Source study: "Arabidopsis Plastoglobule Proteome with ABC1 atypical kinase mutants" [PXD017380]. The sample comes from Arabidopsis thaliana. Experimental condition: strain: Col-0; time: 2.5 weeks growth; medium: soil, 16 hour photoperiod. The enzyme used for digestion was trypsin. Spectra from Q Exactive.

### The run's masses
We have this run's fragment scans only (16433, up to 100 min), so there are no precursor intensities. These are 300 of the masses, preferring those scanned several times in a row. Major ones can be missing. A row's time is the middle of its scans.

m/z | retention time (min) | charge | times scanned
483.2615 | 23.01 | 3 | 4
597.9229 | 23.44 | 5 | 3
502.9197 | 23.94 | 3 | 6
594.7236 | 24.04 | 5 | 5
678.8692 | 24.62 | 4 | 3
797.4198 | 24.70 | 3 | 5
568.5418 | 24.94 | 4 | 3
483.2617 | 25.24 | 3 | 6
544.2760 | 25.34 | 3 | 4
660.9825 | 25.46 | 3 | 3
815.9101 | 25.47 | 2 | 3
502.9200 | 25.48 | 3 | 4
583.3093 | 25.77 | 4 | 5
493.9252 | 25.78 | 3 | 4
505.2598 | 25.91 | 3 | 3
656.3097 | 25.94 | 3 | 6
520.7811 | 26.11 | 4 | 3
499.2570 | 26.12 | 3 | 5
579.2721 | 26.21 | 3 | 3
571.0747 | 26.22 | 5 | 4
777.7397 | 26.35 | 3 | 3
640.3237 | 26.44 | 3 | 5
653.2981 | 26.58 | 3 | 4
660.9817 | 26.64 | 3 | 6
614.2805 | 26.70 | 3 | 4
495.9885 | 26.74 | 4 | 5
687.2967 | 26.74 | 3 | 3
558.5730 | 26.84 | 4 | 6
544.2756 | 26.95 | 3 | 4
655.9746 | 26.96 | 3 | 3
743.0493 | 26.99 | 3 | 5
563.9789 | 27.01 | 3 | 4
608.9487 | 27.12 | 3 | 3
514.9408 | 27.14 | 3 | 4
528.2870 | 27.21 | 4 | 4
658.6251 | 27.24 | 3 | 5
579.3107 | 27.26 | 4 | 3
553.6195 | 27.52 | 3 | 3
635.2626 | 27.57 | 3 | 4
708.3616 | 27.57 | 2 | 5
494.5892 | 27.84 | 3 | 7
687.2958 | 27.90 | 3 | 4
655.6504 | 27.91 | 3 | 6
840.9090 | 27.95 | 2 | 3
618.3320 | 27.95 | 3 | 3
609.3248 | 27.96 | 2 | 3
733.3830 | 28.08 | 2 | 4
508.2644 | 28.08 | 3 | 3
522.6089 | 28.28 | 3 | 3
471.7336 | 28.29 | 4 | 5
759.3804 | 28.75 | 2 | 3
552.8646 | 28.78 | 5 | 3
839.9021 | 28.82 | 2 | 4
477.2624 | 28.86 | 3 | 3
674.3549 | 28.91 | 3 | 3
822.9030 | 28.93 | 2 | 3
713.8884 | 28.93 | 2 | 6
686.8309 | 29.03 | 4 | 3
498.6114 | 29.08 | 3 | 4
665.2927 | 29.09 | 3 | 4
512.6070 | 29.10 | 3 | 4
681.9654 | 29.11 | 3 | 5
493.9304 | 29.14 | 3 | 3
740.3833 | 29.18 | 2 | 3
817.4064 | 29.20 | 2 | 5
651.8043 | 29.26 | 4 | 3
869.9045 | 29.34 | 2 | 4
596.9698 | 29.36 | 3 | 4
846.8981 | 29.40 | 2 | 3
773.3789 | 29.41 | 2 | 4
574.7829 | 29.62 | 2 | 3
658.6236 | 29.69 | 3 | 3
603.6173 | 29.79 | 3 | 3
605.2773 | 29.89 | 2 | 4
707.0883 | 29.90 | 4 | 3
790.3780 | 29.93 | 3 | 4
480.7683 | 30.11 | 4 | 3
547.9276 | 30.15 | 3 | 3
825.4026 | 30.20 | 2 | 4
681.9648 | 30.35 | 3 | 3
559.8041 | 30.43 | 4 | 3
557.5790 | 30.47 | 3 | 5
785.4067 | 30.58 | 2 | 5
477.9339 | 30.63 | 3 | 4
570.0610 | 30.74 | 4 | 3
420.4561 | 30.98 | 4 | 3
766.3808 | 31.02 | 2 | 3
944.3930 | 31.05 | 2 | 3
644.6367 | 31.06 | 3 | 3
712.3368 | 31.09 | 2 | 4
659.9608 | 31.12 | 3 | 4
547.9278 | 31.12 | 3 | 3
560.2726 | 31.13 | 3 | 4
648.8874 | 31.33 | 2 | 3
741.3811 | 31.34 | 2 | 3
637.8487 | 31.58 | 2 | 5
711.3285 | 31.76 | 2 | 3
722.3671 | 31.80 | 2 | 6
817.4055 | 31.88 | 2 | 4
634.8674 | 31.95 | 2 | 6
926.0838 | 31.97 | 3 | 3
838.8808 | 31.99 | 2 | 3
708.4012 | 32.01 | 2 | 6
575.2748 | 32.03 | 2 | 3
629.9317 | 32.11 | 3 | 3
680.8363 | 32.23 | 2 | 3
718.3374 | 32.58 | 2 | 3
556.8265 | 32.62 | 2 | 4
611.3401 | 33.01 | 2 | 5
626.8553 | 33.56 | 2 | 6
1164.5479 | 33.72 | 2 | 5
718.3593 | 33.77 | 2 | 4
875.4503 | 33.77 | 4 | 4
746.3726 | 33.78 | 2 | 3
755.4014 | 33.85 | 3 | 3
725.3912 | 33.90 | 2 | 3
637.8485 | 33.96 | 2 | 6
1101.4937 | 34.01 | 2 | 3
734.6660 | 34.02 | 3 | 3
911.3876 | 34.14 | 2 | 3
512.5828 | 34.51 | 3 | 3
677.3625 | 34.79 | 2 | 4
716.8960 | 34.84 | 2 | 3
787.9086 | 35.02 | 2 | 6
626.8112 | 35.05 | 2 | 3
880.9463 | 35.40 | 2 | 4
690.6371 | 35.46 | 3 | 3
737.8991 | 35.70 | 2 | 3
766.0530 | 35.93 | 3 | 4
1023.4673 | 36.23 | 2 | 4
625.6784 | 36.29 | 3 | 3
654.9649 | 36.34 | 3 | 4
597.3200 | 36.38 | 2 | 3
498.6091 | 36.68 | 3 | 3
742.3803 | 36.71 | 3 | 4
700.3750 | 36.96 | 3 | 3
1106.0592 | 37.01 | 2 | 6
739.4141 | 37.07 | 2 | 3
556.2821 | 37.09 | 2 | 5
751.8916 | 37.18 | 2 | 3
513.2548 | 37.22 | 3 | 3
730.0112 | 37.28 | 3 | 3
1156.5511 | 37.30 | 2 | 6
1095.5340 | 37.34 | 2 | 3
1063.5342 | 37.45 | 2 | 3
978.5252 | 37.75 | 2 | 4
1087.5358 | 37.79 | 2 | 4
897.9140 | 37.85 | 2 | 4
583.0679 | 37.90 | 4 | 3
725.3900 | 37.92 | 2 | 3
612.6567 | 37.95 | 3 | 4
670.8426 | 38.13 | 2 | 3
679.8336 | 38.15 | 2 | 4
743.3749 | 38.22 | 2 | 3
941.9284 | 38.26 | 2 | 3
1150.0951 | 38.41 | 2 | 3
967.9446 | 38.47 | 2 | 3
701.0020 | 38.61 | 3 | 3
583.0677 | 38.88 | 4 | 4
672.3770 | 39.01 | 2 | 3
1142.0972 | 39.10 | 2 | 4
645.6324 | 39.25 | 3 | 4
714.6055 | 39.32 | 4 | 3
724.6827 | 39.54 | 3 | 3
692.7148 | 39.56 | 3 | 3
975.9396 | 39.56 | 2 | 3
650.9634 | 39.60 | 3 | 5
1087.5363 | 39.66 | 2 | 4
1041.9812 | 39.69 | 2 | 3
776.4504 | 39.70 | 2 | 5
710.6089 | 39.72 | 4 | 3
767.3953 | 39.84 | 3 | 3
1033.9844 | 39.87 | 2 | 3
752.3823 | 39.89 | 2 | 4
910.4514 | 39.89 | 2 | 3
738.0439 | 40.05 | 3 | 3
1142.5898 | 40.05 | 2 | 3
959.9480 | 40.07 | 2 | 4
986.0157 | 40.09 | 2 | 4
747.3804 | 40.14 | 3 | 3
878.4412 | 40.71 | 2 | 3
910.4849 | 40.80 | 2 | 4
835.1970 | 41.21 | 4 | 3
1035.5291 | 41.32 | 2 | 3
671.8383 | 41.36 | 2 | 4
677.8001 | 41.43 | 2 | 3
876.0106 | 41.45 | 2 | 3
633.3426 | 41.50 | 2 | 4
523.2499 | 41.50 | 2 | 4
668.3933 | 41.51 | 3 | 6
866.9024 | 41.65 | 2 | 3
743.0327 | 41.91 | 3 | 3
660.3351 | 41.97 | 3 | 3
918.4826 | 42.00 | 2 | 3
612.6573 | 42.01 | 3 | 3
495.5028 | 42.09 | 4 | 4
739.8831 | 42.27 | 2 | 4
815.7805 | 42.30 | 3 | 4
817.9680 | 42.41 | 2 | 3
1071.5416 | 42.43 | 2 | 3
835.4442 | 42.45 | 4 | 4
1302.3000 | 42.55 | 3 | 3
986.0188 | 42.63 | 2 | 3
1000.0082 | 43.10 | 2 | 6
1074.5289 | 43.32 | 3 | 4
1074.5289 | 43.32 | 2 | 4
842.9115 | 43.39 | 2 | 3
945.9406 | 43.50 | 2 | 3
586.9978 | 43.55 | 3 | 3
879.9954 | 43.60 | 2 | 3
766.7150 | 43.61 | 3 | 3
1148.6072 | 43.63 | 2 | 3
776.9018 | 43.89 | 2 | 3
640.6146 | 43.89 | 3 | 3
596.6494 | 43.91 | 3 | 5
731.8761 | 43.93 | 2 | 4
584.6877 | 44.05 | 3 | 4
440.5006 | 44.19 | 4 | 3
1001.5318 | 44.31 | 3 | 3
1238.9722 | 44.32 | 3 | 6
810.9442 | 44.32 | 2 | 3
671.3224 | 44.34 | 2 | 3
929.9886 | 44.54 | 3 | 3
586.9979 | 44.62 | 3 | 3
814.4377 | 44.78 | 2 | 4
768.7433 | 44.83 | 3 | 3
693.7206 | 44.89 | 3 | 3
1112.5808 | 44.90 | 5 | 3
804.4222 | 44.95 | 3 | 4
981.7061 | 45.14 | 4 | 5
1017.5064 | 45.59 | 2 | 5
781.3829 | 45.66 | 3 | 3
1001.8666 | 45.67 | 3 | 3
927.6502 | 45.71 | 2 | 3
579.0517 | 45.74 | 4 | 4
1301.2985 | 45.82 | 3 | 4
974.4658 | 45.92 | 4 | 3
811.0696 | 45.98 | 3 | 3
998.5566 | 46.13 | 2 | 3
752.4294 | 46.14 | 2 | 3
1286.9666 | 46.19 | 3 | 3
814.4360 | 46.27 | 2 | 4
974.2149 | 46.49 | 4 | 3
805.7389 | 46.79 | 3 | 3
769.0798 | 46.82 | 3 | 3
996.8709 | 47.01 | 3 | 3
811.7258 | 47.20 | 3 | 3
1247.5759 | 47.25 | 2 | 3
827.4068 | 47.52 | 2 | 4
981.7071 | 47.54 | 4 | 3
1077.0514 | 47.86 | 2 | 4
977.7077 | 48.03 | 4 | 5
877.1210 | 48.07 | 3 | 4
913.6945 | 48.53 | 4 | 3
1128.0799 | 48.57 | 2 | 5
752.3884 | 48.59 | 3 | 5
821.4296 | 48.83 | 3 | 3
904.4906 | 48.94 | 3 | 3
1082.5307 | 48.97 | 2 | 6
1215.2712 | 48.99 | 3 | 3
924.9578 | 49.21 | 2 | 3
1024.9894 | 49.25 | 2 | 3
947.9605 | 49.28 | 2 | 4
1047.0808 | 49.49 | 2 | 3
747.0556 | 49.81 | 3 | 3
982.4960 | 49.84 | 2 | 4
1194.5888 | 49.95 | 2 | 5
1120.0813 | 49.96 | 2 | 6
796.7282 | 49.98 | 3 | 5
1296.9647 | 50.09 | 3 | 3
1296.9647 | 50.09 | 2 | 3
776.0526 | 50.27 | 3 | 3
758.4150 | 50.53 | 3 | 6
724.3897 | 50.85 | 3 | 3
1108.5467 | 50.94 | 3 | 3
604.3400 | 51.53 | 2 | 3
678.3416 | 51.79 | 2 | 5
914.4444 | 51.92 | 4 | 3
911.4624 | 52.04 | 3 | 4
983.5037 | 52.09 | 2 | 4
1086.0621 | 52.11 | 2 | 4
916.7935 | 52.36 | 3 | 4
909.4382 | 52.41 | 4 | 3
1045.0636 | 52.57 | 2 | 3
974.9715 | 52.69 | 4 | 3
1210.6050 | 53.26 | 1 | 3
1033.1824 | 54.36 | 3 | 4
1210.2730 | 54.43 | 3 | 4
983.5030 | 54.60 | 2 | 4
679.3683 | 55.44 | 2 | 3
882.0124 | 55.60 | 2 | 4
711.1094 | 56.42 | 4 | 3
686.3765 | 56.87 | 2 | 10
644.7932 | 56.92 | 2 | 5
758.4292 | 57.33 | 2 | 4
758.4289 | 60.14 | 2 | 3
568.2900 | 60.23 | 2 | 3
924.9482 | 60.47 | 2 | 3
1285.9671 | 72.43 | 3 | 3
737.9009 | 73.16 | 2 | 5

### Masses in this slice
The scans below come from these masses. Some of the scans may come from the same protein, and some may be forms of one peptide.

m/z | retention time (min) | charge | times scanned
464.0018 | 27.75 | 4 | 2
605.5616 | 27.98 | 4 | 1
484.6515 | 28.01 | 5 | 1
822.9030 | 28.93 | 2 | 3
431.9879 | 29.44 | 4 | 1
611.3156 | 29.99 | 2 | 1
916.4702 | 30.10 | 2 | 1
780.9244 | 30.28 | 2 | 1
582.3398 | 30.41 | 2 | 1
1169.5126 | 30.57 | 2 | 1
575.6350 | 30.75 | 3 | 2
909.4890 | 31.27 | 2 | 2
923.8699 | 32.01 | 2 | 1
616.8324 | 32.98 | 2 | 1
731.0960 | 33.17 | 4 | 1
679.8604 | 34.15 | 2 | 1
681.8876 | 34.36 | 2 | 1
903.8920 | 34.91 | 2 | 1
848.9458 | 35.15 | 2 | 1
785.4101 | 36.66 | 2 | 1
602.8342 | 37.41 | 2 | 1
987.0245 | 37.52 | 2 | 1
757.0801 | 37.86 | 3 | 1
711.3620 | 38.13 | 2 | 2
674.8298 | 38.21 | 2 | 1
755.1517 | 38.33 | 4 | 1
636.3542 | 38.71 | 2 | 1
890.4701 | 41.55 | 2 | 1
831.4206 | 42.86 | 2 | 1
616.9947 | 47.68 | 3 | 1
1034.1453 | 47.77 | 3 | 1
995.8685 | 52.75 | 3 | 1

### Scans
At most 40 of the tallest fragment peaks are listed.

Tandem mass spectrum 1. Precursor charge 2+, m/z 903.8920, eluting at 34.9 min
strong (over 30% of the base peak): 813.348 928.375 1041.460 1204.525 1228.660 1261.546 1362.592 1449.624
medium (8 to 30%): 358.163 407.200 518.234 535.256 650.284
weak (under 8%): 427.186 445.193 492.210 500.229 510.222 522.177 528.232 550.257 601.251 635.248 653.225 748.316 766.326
Peak identities:
y3 +MEK	407.200
y4 +Q	535.256
y5 +D	650.284
y6 +Y	813.348
y7 +D	928.375
y8 +I	1041.460
y9 +Y	1204.525
y10 +G	1261.546
y11 +T	1362.592
y12 +S	1449.624
b3 +LDE	358.163
b4 +S	445.193
b7 +TGY	766.326
y4-NH3	518.234
b4-H2O	427.186
b5-H2O	528.232
b7-H2O	748.316
Interpretation: LDESTGYIDYDQMEK
Conf.: 0.99
Alternative assignments: none
From: Serine hydroxymethyltransferase 1, mitochondrial (SHM1, Q9SZJ5)

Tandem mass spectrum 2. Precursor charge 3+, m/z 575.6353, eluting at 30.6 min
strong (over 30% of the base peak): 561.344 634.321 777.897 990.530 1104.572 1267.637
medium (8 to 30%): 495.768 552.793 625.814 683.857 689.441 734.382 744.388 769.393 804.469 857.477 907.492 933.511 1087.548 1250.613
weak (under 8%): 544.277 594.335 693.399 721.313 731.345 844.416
Peak identities:
y5	561.344
y6 +K	689.441
y7 +D	804.469
y8 +E	933.511
y9 +G	990.530
y9++	495.768
y10 +N	1104.572
y10++	552.793
y11 +Y	1267.637
y11++	634.321
y12++ +V	683.857
y13++ +T	734.382
y14++ +S	777.897
y10-NH3	1087.548
y10-NH3++	544.277
y11-NH3	1250.613
y11-NH3++	625.814
Interpretation: AVSTVYNGEDKPGFLK
Conf.: 0.99
Alternative assignments: none
From: Rhodanese-like domain-containing protein 4, chloroplastic (STR4, Q9M158)

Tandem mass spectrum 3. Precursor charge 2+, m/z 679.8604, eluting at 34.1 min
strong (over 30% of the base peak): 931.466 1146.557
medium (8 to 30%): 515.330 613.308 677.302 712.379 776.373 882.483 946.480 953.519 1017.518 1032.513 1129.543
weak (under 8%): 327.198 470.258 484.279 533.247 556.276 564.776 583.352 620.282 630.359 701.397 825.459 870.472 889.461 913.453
Peak identities:
y5	533.247
y6 +S	620.282
y7 +G	677.302
y8 +V	776.373
y9 +L	889.461
y10 +G	946.480
y11 +A	1017.518
b5	470.258
b6 +L	583.352
y7-CH4SO	613.308
y8-CH4SO	712.379
y9-CH4SO	825.459
y10-CH4SO	882.483
y11-CH4SO	953.519
Interpretation: VELAGLVGSGPM[+15.9949]GR
Conf.: 0.98
Alternative assignments: none
From: Dihydrolipoyllysine-residue acetyltransferase component 5 of pyruvate dehydrogenase complex, chloroplastic (EMB3003, Q9C8P0)

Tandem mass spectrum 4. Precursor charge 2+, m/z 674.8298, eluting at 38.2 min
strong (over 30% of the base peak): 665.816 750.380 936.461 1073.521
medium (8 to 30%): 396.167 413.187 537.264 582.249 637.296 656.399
Peak identities:
y5	637.296
y6 +L	750.380
y7 +W	936.461
y8 +H	1073.521
y8++	537.264
b3-NH3	396.167
b4-NH3	582.249
parent-H2O++	665.816
Interpretation: QFHWLFEDAR
Conf.: 0.90
Alternative assignments: none
From: Glucose-1-phosphate adenylyltransferase large subunit 1, chloroplastic (ADG2, P55229)

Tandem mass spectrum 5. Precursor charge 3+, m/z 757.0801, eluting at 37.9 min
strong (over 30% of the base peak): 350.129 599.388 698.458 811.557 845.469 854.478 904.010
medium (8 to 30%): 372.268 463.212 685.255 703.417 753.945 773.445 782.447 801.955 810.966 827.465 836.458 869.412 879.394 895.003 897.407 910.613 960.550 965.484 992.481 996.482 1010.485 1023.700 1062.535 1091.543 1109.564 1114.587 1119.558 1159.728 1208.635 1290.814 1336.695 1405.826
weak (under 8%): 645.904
Peak identities:
y3 +KPK	372.268
y5 +NL	599.388
y6 +V	698.458
y7 +L	811.557
y8 +V	910.613
y9 +L	1023.700
y11 +NH[+15.9949]	1290.814
y11++	645.904
y12 +D	1405.826
y12++	703.417
y13++ +T	753.945
y14++ +G	782.447
y15++ +G	810.966
y16++ +S	854.478
y17++ +V	904.010
y18++ +L	960.550
b3 +GYE	350.129
b4 +L	463.212
y10-NH3	1159.728
y14-H2O++	773.445
y15-H2O++	801.955
y16-H2O++	845.469
y17-H2O++	895.003
Interpretation: GYELVSGGTDNH[+15.9949]LVLVNLKPK
Conf.: 0.75
Alternative assignments: anything else (confidence 0.25)
From: Serine hydroxymethyltransferase 1, mitochondrial (SHM1, Q9SZJ5), if the peptide is right

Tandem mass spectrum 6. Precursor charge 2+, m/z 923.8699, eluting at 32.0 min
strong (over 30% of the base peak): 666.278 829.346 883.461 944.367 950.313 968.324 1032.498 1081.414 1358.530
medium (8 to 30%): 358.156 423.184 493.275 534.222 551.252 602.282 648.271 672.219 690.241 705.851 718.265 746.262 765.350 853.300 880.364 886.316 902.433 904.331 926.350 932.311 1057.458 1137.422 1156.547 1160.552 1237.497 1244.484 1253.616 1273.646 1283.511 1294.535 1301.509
Against scan 1, the neutral mass is about 39.96 Da heavier. The peaks in common include scan 1's b3. Moved by the same mass: scan 1's y7 to 968.324, y8 to 1081.414, y9 to 1244.484, y10 to 1301.509.
Peak identities:
y3 +M[+15.9949]EK	423.184
y4 +Q	551.252
y5 +D	666.278
y6 +Y	829.346
y7 +D[+23.9581]	968.324
y8 +I	1081.414
y9 +Y	1244.484
y10 +G	1301.509
b3 +LDE	358.156
y4-NH3	534.222
y5-CH4SO	602.282
y5-H2O	648.271
y7-CH4SO	904.331
y7-H2O	950.313
y10-CH4SO	1237.497
Interpretation: LDESTGYIDYDQM[+15.9949]EK with an aluminium ion in place of three protons (+23.958 Da); the site is not settled
Conf.: 0.90
Alternative assignments: none
From: Serine hydroxymethyltransferase 1, mitochondrial (SHM1, Q9SZJ5)

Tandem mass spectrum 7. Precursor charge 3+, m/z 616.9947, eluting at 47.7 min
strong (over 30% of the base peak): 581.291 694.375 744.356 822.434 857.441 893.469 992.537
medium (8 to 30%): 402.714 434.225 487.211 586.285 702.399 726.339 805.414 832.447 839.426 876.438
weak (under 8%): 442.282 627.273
Peak identities:
y3 +QMR	434.225
y4 +F	581.291
y5 +I	694.375
y6 +Q	822.434
y7 +A	893.469
y8 +V	992.537
b4	487.211
b5 +V	586.285
b7 +SA	744.356
b8 +L	857.441
y6-NH3	805.414
y7-NH3	876.438
b7-H2O	726.339
b8-H2O	839.426
Interpretation: TEQQVSALVAQIFQMR
Conf.: 0.99
Alternative assignments: none
From: Signal recognition particle subunit SRP54, chloroplastic (FFC, P37107)

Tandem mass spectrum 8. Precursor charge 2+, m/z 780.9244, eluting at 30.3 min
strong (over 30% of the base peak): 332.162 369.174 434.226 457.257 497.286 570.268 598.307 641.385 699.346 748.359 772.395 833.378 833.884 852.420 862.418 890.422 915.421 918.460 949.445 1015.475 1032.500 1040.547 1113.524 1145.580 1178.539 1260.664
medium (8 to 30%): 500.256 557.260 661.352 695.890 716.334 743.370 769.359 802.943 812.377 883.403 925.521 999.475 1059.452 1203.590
Peak identities: none
Interpretation: no confident match

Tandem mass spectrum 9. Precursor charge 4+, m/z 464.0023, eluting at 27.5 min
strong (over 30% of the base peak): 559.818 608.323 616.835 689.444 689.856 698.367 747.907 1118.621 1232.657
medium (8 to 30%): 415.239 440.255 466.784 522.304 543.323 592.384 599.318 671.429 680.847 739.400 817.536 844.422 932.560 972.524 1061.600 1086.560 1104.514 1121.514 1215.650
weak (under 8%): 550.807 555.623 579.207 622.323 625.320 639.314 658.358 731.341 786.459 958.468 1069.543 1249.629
Against scan 2, the neutral mass is about 128.10 Da heavier. Shifted by that mass: that scan's y5 to 689.444 (y6 here), y6 to 817.536 (y7 here), y7 to 932.560 (y8 here), y8 to 1061.600 (y9 here), y9 to 1118.621 (y10 here).
Peak identities:
y5	592.384
y6 +P	689.444
y7 +K	817.536
y8 +D	932.560
y8++	466.784
y9 +E	1061.600
y10 +G	1118.621
y10++	559.818
y11 +N	1232.657
y11++	616.835
y12++ +Y	698.367
y13++ +V	747.907
y9-H2O++	522.304
y10-H2O++	550.807
y11-NH3	1215.650
y11-NH3++	608.323
y12-NH3++	689.856
y13-NH3++	739.400
b5-H2O	440.255
internal-PGFL	415.239
Interpretation: AVSTVYNGEDKPGFLKK
Conf.: 0.99
Alternative assignments: none
From: Rhodanese-like domain-containing protein 4, chloroplastic (STR4, Q9M158)

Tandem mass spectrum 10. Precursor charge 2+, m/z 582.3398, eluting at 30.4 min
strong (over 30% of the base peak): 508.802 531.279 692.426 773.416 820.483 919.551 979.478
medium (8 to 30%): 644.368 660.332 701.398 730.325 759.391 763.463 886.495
Peak identities:
y6	692.426
y7 +A	763.463
y8 +G	820.483
y9 +V	919.551
y10++ +P	508.802
Interpretation: FPVGAPIHGIR
Conf.: 0.99
Alternative assignments: none
From: Zeta-carotene desaturase, chloroplastic/chromoplastic (ZDS1, Q38893)

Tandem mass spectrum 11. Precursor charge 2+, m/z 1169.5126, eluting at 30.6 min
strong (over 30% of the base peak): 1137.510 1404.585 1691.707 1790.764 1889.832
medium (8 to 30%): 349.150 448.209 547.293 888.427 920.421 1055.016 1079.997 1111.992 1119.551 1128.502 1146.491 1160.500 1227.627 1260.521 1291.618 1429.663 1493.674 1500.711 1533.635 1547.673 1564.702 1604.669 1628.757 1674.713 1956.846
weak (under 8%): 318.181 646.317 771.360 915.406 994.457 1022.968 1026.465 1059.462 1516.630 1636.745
Peak identities:
y3 +GNK	318.181
y10	1119.551
y12 +GD	1291.618
y12++	646.317
y14 +SD	1493.674
y15 +A	1564.702
y18++ +FGA	920.421
y20++ +PD	1026.465
y22++ +NG	1111.992
y15-CH4SO	1500.711
y15-NH3	1547.673
y18-CH4SO++	888.427
y22-CH4SO++	1079.997
b20-CH4SO	1956.846
parent-CH4SO++	1137.510
parent-H2O++	1160.500
Interpretation: DNGPDFGAASDGDGDRNM[+15.9949]VLGNK
Conf.: 0.90
Alternative assignments: none
From: Phosphoglucomutase, chloroplastic (PGMP, Q9SCY0)

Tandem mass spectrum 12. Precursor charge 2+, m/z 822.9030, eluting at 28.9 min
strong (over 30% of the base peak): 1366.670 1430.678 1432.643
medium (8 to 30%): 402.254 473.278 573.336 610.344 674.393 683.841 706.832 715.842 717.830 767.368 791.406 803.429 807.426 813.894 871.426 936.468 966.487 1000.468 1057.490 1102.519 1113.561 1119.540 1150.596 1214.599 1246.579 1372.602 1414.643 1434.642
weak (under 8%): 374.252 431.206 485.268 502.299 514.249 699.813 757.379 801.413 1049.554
Peak identities:
y5	610.344
y6 +M[+15.9949]	757.379
y7 +N	871.426
y8 +E	1000.468
y9 +L	1113.561
y10 +T	1214.599
y12 +SE	1430.678
y12++	715.842
y7-CH4SO	807.426
y8-CH4SO	936.468
y9-CH4SO	1049.554
y10-CH4SO	1150.596
y12-CH4SO	1366.670
y12-CH4SO++	683.841
y12-H2O++	706.832
b5-H2O	514.249
parent-H2O++	813.894
Interpretation: TLSETLENM[+15.9949]HALNR
Conf.: 0.90
Alternative assignments: none
From: Glutamyl-tRNA reductase 1, chloroplastic (HEMA1, P42804)

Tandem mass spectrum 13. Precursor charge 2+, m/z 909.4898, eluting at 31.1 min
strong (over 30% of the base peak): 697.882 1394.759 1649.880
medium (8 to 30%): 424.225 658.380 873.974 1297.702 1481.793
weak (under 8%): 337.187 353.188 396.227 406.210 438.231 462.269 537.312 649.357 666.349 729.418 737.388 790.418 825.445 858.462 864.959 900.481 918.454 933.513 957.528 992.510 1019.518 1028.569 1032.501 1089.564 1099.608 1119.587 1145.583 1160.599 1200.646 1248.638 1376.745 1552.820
Peak identities:
y6	658.380
y7 +A	729.418
y8 +E	858.462
y9 +V	957.528
y10 +A	1028.569
y11 +A	1099.608
y12 +T	1200.646
y13 +P	1297.702
y13++	649.357
y14 +P	1394.759
y14++	697.882
y15 +S	1481.793
y16 +A	1552.820
y17 +P	1649.880
y17++	825.445
y18++ +P	873.974
b4	337.187
b5 +S	424.225
b9	790.418
b12 +AVE	1089.564
b13 +A	1160.599
y14-H2O	1376.745
y18-H2O++	864.959
b5-H2O	406.210
a5	396.227
parent-H2O++	900.481
Interpretation: APPASPPTAAVEAPVSVEK
Conf.: 0.99
Alternative assignments: none
From: Dihydrolipoyllysine-residue acetyltransferase component 5 of pyruvate dehydrogenase complex, chloroplastic (EMB3003, Q9C8P0)

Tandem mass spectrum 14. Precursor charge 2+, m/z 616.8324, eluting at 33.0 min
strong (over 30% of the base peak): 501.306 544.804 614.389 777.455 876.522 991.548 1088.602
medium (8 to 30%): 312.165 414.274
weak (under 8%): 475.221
Peak identities:
y4	414.274
y5 +S	501.306
y6 +L	614.389
y7 +Y	777.455
y8 +V	876.522
y9 +D	991.548
y10 +P	1088.602
y10++	544.804
internal-PDVY	475.221
Interpretation: GSPDVYLSGPIK
Conf.: 0.99
Alternative assignments: none
From: Zeta-carotene desaturase, chloroplastic/chromoplastic (ZDS1, Q38893)

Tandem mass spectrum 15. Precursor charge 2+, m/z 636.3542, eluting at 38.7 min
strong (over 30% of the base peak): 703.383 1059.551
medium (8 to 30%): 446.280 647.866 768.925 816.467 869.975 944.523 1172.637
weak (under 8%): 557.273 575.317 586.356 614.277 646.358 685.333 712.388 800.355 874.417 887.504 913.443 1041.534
Peak identities:
y3 +WLK	446.280
y4 +E	575.317
y5 +A	646.358
y6 +G	703.383
y7 +I	816.467
y8 +A	887.504
y9 +G	944.523
y10 +D	1059.551
y11 +I	1172.637
y10-H2O	1041.534
Interpretation: VIDGAIGAEWLK
Conf.: 0.99
Alternative assignments: none
From: Dihydrolipoyllysine-residue acetyltransferase component 2 of pyruvate dehydrogenase complex, mitochondrial (At3g13930, Q8RWN9)

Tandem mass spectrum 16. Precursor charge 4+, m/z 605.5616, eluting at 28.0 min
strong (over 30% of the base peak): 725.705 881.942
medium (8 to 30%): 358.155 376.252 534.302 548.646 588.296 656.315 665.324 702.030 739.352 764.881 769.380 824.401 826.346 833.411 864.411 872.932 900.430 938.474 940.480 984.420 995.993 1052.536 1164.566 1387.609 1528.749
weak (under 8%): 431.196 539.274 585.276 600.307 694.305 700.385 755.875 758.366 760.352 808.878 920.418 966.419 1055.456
Peak identities:
y3 +TKK	376.252
y8	940.480
y9++ +H	539.274
y10 +S	1164.566
y14	1528.749
y14++	764.881
y15++ +H	833.411
y16++ +P	881.942
y16+++	588.296
y17++ +L	938.474
y18++ +D	995.993
y19++ +L	1052.536
y19+++	702.030
y20+++ +A	725.705
y21+++ +M	769.380
b21+++	758.366
y14-H2O++	755.875
y15-H2O++	824.401
y16-H2O++	872.932
internal-MALD	431.196
Interpretation: IMALDLPHGGHLSHGYQTDTKK
Conf.: 0.99
Alternative assignments: none
From: Serine hydroxymethyltransferase 1, mitochondrial (SHM1, Q9SZJ5) (or a close relative)

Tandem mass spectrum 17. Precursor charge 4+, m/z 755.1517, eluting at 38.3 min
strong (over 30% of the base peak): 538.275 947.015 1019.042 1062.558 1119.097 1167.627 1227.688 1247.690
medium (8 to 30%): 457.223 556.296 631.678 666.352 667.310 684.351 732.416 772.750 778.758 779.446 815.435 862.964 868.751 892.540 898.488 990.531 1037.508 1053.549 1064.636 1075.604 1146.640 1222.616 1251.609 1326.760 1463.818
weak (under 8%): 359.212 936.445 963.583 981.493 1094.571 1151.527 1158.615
Peak identities:
y4	538.275
y7 +LLK	892.540
y8 +A	963.583
y9 +T	1064.636
y10 +Y	1227.688
y11 +V	1326.760
y12 +H	1463.818
y12++	732.416
y14++ +NF	862.964
y15++ +A	898.488
y16++ +P	947.015
y16+++	631.678
y17++ +S	990.531
y18++ +G	1019.042
y19++ +S	1062.558
y20++ +L	1119.097
y21++ +P	1167.627
y21+++	778.758
b4	457.223
b5 +V	556.296
b6 +Q	684.351
b12	1222.616
y19-H2O++	1053.549
y21-H2O++	1158.615
Interpretation: WGVNVQPLSGSPANFHVYTALLKPHER
Conf.: 0.99
Alternative assignments: none
From: Serine hydroxymethyltransferase 1, mitochondrial (SHM1, Q9SZJ5)

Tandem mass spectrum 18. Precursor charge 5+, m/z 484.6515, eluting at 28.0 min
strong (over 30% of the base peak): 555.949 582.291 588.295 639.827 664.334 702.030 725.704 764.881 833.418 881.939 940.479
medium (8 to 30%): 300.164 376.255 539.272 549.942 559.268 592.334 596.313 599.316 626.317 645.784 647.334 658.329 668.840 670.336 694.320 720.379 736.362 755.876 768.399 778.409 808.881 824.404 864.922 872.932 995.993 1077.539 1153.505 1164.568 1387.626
The same neutral mass as scan 16, in a different charge state and at about the same time. The peaks in common include scan 16's y10, y14++, y15++, y16++, y16+++, y18++, y19+++ and y20+++.
Peak identities:
y3 +TKK	376.255
y5 +TD	592.334
y8 +GYQ	940.479
y9 +H	1077.539
y9++	539.272
y10 +S	1164.568
y13++ +GHL	736.362
y14++ +G	764.881
y15++ +H	833.418
y15+++	555.949
y16++ +P	881.939
y16+++	588.295
y18++ +DL	995.993
y18+++	664.334
y19+++ +L	702.030
y20+++ +A	725.704
y14-H2O++	755.876
y15-H2O++	824.404
y16-H2O++	872.932
Interpretation: IMALDLPHGGHLSHGYQTDTKK
Conf.: 0.99
Alternative assignments: none
From: Serine hydroxymethyltransferase 1, mitochondrial (SHM1, Q9SZJ5) (or a close relative)

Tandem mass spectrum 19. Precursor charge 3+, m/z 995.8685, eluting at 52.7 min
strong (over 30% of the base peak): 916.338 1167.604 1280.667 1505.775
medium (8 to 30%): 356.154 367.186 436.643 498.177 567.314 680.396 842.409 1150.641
Peak identities:
y5	567.314
y6 +I	680.396
y10	1150.641
y13 +PEE	1505.775
b12	1167.604
b9-H2O	842.409
Interpretation: VAGDGILM[+15.9949]SPPLIISPEEIDELISIYGK
Conf.: 0.60
Alternative assignments: anything else (confidence 0.40)
From: Gamma-aminobutyrate transaminase POP2, mitochondrial (POP2, Q94CE5), if the peptide is right

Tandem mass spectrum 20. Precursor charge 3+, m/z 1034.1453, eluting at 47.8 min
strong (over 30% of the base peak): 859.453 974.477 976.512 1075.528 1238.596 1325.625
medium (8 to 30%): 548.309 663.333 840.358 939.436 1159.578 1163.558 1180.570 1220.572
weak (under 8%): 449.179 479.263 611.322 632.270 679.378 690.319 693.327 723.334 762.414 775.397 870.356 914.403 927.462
Peak identities:
y6	548.309
y7 +D	663.333
y8 +V	762.414
y9 +P	859.453
y10 +D	974.477
y11 +T	1075.528
y12 +Y	1238.596
y13 +S	1325.625
b8	840.358
b9 +V	939.436
b11 +LQ	1180.570
y12-H2O	1220.572
b11-NH3	1163.558
Interpretation: AGDVYGNYVLQFADDFSYTDPVDGSVASK
Conf.: 0.90
Alternative assignments: none
From: Phosphoglucomutase, chloroplastic (PGMP, Q9SCY0)

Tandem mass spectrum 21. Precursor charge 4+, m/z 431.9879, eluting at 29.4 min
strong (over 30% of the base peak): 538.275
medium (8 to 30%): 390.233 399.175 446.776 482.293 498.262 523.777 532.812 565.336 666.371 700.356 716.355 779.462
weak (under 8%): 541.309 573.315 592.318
Peak identities:
y4	538.275
y5 +K	666.371
y6 +L	779.462
y6++	390.233
y7++ +L	446.776
y8++ +A	482.293
y9++ +T	532.812
b3 +NFH	399.175
Interpretation: NFHVYTALLKPHER
Conf.: 0.99
Alternative assignments: none
From: Serine hydroxymethyltransferase 1, mitochondrial (SHM1, Q9SZJ5)

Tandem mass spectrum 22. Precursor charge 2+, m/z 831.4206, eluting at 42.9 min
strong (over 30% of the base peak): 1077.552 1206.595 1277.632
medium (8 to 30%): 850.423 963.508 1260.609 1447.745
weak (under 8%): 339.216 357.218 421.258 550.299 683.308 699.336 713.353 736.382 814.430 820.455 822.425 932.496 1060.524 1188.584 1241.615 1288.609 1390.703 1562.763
Peak identities:
y3 +VFR	421.258
y4 +E	550.299
y5 +W	736.382
y6 +N	850.423
y7 +L	963.508
y8 +N	1077.552
y9 +E	1206.595
y10 +A	1277.632
y12 +GI	1447.745
y13 +D	1562.763
b7	699.336
y8-NH3	1060.524
y9-H2O	1188.584
y10-NH3	1260.609
Interpretation: VDGIAENLNWEVFR
Conf.: 0.99
Alternative assignments: none
From: Phosphomethylpyrimidine synthase, chloroplastic (THIC, O82392)

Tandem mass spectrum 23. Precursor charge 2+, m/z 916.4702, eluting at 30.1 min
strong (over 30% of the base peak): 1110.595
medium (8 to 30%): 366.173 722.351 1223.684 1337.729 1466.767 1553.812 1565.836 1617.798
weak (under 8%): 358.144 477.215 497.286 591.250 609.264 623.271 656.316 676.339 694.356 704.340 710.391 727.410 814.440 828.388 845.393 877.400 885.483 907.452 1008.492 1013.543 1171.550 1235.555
Peak identities:
y7	727.410
y8 +S	814.440
y9 +A	885.483
y10 +Q	1013.543
y11 +P	1110.595
y12 +L	1223.684
y13 +N	1337.729
y14 +E	1466.767
y15 +V	1565.836
b5	609.264
b6 +L	722.351
y7-NH3	710.391
b4-H2O	477.215
b5-H2O	591.250
b6-H2O	704.340
a6	694.356
Interpretation: EHVENLPQASPEVGGLR
Conf.: 0.99
Alternative assignments: none
From: Glutamyl-tRNA reductase 1, chloroplastic (HEMA1, P42804)

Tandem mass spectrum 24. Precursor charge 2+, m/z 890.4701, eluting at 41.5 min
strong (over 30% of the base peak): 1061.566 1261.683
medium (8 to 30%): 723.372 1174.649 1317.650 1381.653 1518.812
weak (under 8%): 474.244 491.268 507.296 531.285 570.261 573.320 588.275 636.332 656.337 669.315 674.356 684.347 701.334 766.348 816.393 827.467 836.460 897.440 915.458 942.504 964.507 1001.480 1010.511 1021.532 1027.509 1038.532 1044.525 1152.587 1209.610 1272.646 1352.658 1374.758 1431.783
Peak identities:
y4	507.296
y5 +E	636.332
y6 +S	723.372
y7 +L	836.460
y8 +Q	964.507
y9 +P	1061.566
y9++	531.285
y10 +L	1174.649
y11 +S	1261.683
y12 +L	1374.758
y13 +G	1431.783
y14 +S	1518.812
y8-NH3++	474.244
y9-NH3	1044.525
b6-H2O	588.275
Interpretation: FNSGLSLPQLSENFVK
Conf.: 0.99
Alternative assignments: none
From: Serine protease SPPA, chloroplastic (SPPA, Q9C9C0)

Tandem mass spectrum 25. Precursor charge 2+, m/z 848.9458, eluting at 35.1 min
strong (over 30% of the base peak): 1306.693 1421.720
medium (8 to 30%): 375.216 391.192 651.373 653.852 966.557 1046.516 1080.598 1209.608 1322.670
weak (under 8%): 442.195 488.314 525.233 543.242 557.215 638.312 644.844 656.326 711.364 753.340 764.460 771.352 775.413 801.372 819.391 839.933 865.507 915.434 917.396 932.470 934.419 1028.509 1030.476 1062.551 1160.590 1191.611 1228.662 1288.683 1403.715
Peak identities:
y4	488.314
y5 +Y	651.373
y6 +L	764.460
y7 +T	865.507
y8 +T	966.557
y9 +N	1080.598
y11 +PE	1306.693
y11++	653.852
y12 +D	1421.720
y12++	711.364
y13++ +K	775.413
b9	1046.516
b11 +YI	1322.670
y11-H2O	1288.683
y11-H2O++	644.844
y12-H2O	1403.715
b8-H2O	915.434
b9-H2O	1028.509
parent-H2O++	839.933
internal-PENT	442.195
internal-PENTT	543.242
internal-PENTTL	656.326
Interpretation: FKDPENTTLYILDK
Conf.: 0.99
Alternative assignments: none
From: Rhodanese-like domain-containing protein 4, chloroplastic (STR4, Q9M158)

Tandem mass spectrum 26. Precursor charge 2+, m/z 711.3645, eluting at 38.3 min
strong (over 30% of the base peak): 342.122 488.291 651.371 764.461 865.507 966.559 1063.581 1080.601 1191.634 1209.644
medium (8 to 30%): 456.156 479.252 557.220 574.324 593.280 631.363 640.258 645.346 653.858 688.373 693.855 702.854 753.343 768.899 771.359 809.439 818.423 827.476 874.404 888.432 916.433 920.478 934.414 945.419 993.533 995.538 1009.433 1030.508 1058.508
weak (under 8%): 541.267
Relative to scan 25, this peptide measures about 275.16 Da lighter. Recurring here: scan 25's y5, y6, y7, y8, y9 and y11++. Shifted by that mass: that scan's b9 to 771.359 (b7 here).
Peak identities:
y5	651.371
y6 +L	764.461
y7 +T	865.507
y8 +T	966.559
y9 +N	1080.601
y10 +E	1209.644
y11++ +P	653.858
b5	557.220
b7 +TL	771.359
b8 +Y	934.414
y9-NH3	1063.581
y10-H2O	1191.634
y11-NH3++	645.346
b6-H2O	640.258
b7-H2O	753.343
parent-NH3++	702.854
internal-TTLY	479.252
Interpretation: DPENTTLYILDK
Conf.: 0.99
Alternative assignments: none
From: Rhodanese-like domain-containing protein 4, chloroplastic (STR4, Q9M158)

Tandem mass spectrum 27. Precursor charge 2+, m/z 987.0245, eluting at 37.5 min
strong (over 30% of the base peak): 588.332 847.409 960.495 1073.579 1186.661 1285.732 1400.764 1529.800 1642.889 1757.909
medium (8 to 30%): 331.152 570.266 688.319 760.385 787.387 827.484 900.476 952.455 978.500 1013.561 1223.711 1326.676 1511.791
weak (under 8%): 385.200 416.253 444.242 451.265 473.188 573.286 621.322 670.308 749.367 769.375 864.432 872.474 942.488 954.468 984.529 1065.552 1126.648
Peak identities:
y3 +LYR	451.265
y4 +H	588.332
y6 +GD	760.385
y7 +S	847.409
y8 +L	960.495
y9 +I	1073.579
y10 +L	1186.661
y11 +V	1285.732
y12 +D	1400.764
y13 +E	1529.800
y14 +I	1642.889
y15 +D	1757.909
b4	444.242
b5 +E	573.286
b6 +D	688.319
b7 +V	787.387
b8 +L	900.476
b9 +I	1013.561
b10 +L	1126.648
y8-H2O	942.488
y13-H2O	1511.791
b6-H2O	670.308
b7-H2O	769.375
a4	416.253
a8	872.474
parent-NH3++	978.500
internal-DIED	473.188
Interpretation: SKDIEDVLILSGDHLYR
Conf.: 0.99
Alternative assignments: none
From: Glucose-1-phosphate adenylyltransferase large subunit 1, chloroplastic (ADG2, P55229)

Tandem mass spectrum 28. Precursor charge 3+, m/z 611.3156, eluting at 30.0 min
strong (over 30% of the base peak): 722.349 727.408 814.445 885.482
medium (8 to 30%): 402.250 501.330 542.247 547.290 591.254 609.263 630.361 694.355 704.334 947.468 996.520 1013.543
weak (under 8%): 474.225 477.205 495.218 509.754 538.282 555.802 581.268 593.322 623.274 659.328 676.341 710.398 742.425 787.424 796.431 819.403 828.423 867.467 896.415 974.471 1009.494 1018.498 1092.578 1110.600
Same neutral mass as scan 23, at another charge and at about the same time. Recurring here: scan 23's b5, b6, y7, y8, y9, y10 and y11.
Peak identities:
y4	402.250
y6 +EV	630.361
y7 +P	727.408
y8 +S	814.445
y9 +A	885.482
y10 +Q	1013.543
y11 +P	1110.600
y11++	555.802
b4	495.218
b5 +N	609.263
b6 +L	722.349
b7 +P	819.403
b8 +Q	947.468
b9 +A	1018.498
b9++	509.754
y8-H2O	796.431
y9-H2O	867.467
y10-NH3	996.520
y11-H2O	1092.578
y11-NH3++	547.290
b4-H2O	477.205
b5-H2O	591.254
b6-H2O	704.334
a5	581.268
a6	694.355
Interpretation: EHVENLPQASPEVGGLR
Conf.: 0.99
Alternative assignments: none
From: Glutamyl-tRNA reductase 1, chloroplastic (HEMA1, P42804)

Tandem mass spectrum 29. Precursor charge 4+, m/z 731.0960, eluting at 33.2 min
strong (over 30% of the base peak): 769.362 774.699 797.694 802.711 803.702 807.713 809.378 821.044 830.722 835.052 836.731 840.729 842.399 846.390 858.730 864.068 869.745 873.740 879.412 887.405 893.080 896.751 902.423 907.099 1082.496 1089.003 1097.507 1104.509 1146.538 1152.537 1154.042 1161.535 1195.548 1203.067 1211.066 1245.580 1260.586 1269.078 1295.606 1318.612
Peak identities: none
Interpretation: none found

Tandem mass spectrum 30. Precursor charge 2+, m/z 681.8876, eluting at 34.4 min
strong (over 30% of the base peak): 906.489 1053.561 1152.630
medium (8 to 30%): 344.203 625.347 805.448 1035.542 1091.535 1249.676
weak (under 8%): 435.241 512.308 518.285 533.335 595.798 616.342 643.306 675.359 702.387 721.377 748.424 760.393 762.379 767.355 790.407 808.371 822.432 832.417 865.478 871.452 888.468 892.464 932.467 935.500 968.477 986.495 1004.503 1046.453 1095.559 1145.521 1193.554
Peak identities:
y5	533.335
y7 +SQ	748.424
y8 +G	805.448
y9 +T	906.489
y10 +F	1053.561
y11 +V	1152.630
y12 +P	1249.676
y12++	625.347
b7	702.387
b10 +QSS	1004.503
y10-H2O	1035.542
y10-H2O++	518.285
y12-H2O++	616.342
b10-H2O	986.495
Interpretation: LPVFTGSQSSLVK
Conf.: 0.99
Alternative assignments: none
From: Beta-glucosidase 40 (BGLU40, Q9FZE0)

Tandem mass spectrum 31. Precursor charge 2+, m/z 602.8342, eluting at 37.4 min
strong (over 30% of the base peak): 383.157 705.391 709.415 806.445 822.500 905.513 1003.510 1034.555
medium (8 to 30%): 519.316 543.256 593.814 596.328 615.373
Peak identities:
y5	519.316
y6 +W	705.391
y7 +T	806.445
y8 +V	905.513
y9 +E	1034.555
Interpretation: GLEVTWSSVVK
Conf.: 0.99
Alternative assignments: none
From: Zeta-carotene desaturase, chloroplastic/chromoplastic (ZDS1, Q38893)

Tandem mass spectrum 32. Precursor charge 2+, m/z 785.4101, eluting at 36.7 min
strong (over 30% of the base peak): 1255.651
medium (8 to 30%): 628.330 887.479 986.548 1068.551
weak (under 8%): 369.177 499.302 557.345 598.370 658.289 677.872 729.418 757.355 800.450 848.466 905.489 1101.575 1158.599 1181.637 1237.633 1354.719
Peak identities:
y5	499.302
y6 +V	598.370
y7 +M	729.418
y8 +A	800.450
y9 +S	887.479
y10 +V	986.548
y11 +D	1101.575
y12 +G	1158.599
y13 +P	1255.651
y13++	628.330
y14 +V	1354.719
y13-H2O	1237.633
internal-VPGD	369.177
Interpretation: NTVPGDVSAMVPGGIR
Conf.: 0.99
Alternative assignments: none
From: Serine hydroxymethyltransferase 1, mitochondrial (SHM1, Q9SZJ5) (or a close relative)
Likely also present: AGEMLYGYQPLATR (2+), giving y5 557.345, y7 848.466, y8 905.489, y9 1068.551, y10 1181.637

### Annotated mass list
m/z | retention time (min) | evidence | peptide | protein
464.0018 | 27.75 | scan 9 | AVSTVYNGEDKPGFLKK | STR4
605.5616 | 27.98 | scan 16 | IMALDLPHGGHLSHGYQTDTKK | SHM1 (or a close relative)
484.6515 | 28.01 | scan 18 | IMALDLPHGGHLSHGYQTDTKK | SHM1 (or a close relative)
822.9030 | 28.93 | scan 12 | TLSETLENM[+15.9949]HALNR | HEMA1
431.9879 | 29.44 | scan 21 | NFHVYTALLKPHER | SHM1
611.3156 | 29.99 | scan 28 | EHVENLPQASPEVGGLR | HEMA1
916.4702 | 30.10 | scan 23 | EHVENLPQASPEVGGLR | HEMA1
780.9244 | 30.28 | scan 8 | not assigned | -
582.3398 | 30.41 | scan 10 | FPVGAPIHGIR | ZDS1
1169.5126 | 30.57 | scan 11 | DNGPDFGAASDGDGDRNM[+15.9949]VLGNK | PGMP
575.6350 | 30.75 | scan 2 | AVSTVYNGEDKPGFLK | STR4
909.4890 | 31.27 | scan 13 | APPASPPTAAVEAPVSVEK | EMB3003
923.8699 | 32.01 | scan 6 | LDESTGYIDYDQM[+15.9949]EK, carrying an aluminium ion in place of three protons (+23.958 Da) at an undetermined site | SHM1
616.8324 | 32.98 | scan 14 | GSPDVYLSGPIK | ZDS1
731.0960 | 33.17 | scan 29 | not assigned | -
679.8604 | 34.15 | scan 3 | VELAGLVGSGPM[+15.9949]GR | EMB3003
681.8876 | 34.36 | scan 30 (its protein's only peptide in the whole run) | LPVFTGSQSSLVK | BGLU40 (rests on one peptide)
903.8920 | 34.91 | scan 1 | LDESTGYIDYDQMEK | SHM1
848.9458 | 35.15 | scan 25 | FKDPENTTLYILDK | STR4
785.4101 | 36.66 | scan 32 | NTVPGDVSAMVPGGIR | SHM1 (or a close relative)
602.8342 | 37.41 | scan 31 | GLEVTWSSVVK | ZDS1
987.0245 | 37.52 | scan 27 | SKDIEDVLILSGDHLYR | ADG2
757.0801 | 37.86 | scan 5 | GYELVSGGTDNH[+15.9949]LVLVNLKPK (uncertain) | SHM1, if the peptide is right
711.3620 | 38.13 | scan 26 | DPENTTLYILDK | STR4
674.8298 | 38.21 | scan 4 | QFHWLFEDAR | ADG2
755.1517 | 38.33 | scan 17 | WGVNVQPLSGSPANFHVYTALLKPHER | SHM1
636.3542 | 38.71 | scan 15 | VIDGAIGAEWLK | At3g13930
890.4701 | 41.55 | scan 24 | FNSGLSLPQLSENFVK | SPPA
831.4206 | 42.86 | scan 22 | VDGIAENLNWEVFR | THIC
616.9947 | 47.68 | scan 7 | TEQQVSALVAQIFQMR | FFC
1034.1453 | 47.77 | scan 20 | AGDVYGNYVLQFADDFSYTDPVDGSVASK | PGMP
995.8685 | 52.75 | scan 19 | VAGDGILM[+15.9949]SPPLIISPEEIDELISIYGK (uncertain) | POP2, if the peptide is right

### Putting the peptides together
- Scans 1, 6, 16, 17, 18, 21 and 32: 5 peptides of Serine hydroxymethyltransferase 1, mitochondrial (SHM1, Q9SZJ5). These scans cover residues 140-188, 203-217 and 415-430 of its 517 residues. 2 of the peptides could also come from a close relative. Scan 5 may belong here too.
- Scans 2, 9, 25 and 26: 4 peptides of Rhodanese-like domain-containing protein 4, chloroplastic (STR4, Q9M158). These scans cover residues 174-190 and 195-208 of its 466 residues.
- Scans 3 and 13: 2 peptides of Dihydrolipoyllysine-residue acetyltransferase component 5 of pyruvate dehydrogenase complex, chloroplastic (EMB3003, Q9C8P0). These scans cover residues 138-156 and 198-211 of its 465 residues.
- Scans 4 and 27: 2 peptides of Glucose-1-phosphate adenylyltransferase large subunit 1, chloroplastic (ADG2, P55229). These scans cover residues 196-222 of its 522 residues.
- Scans 10, 14 and 31: 3 peptides of Zeta-carotene desaturase, chloroplastic/chromoplastic (ZDS1, Q38893). These scans cover residues 156-166, 272-283 and 465-475 of its 558 residues.
- Scans 11 and 20: 2 peptides of Phosphoglucomutase, chloroplastic (PGMP, Q9SCY0). These scans cover residues 336-358 and 520-548 of its 623 residues.
- Scans 12, 23 and 28: 2 peptides of Glutamyl-tRNA reductase 1, chloroplastic (HEMA1, P42804). These scans cover residues 359-375 and 508-521 of its 543 residues.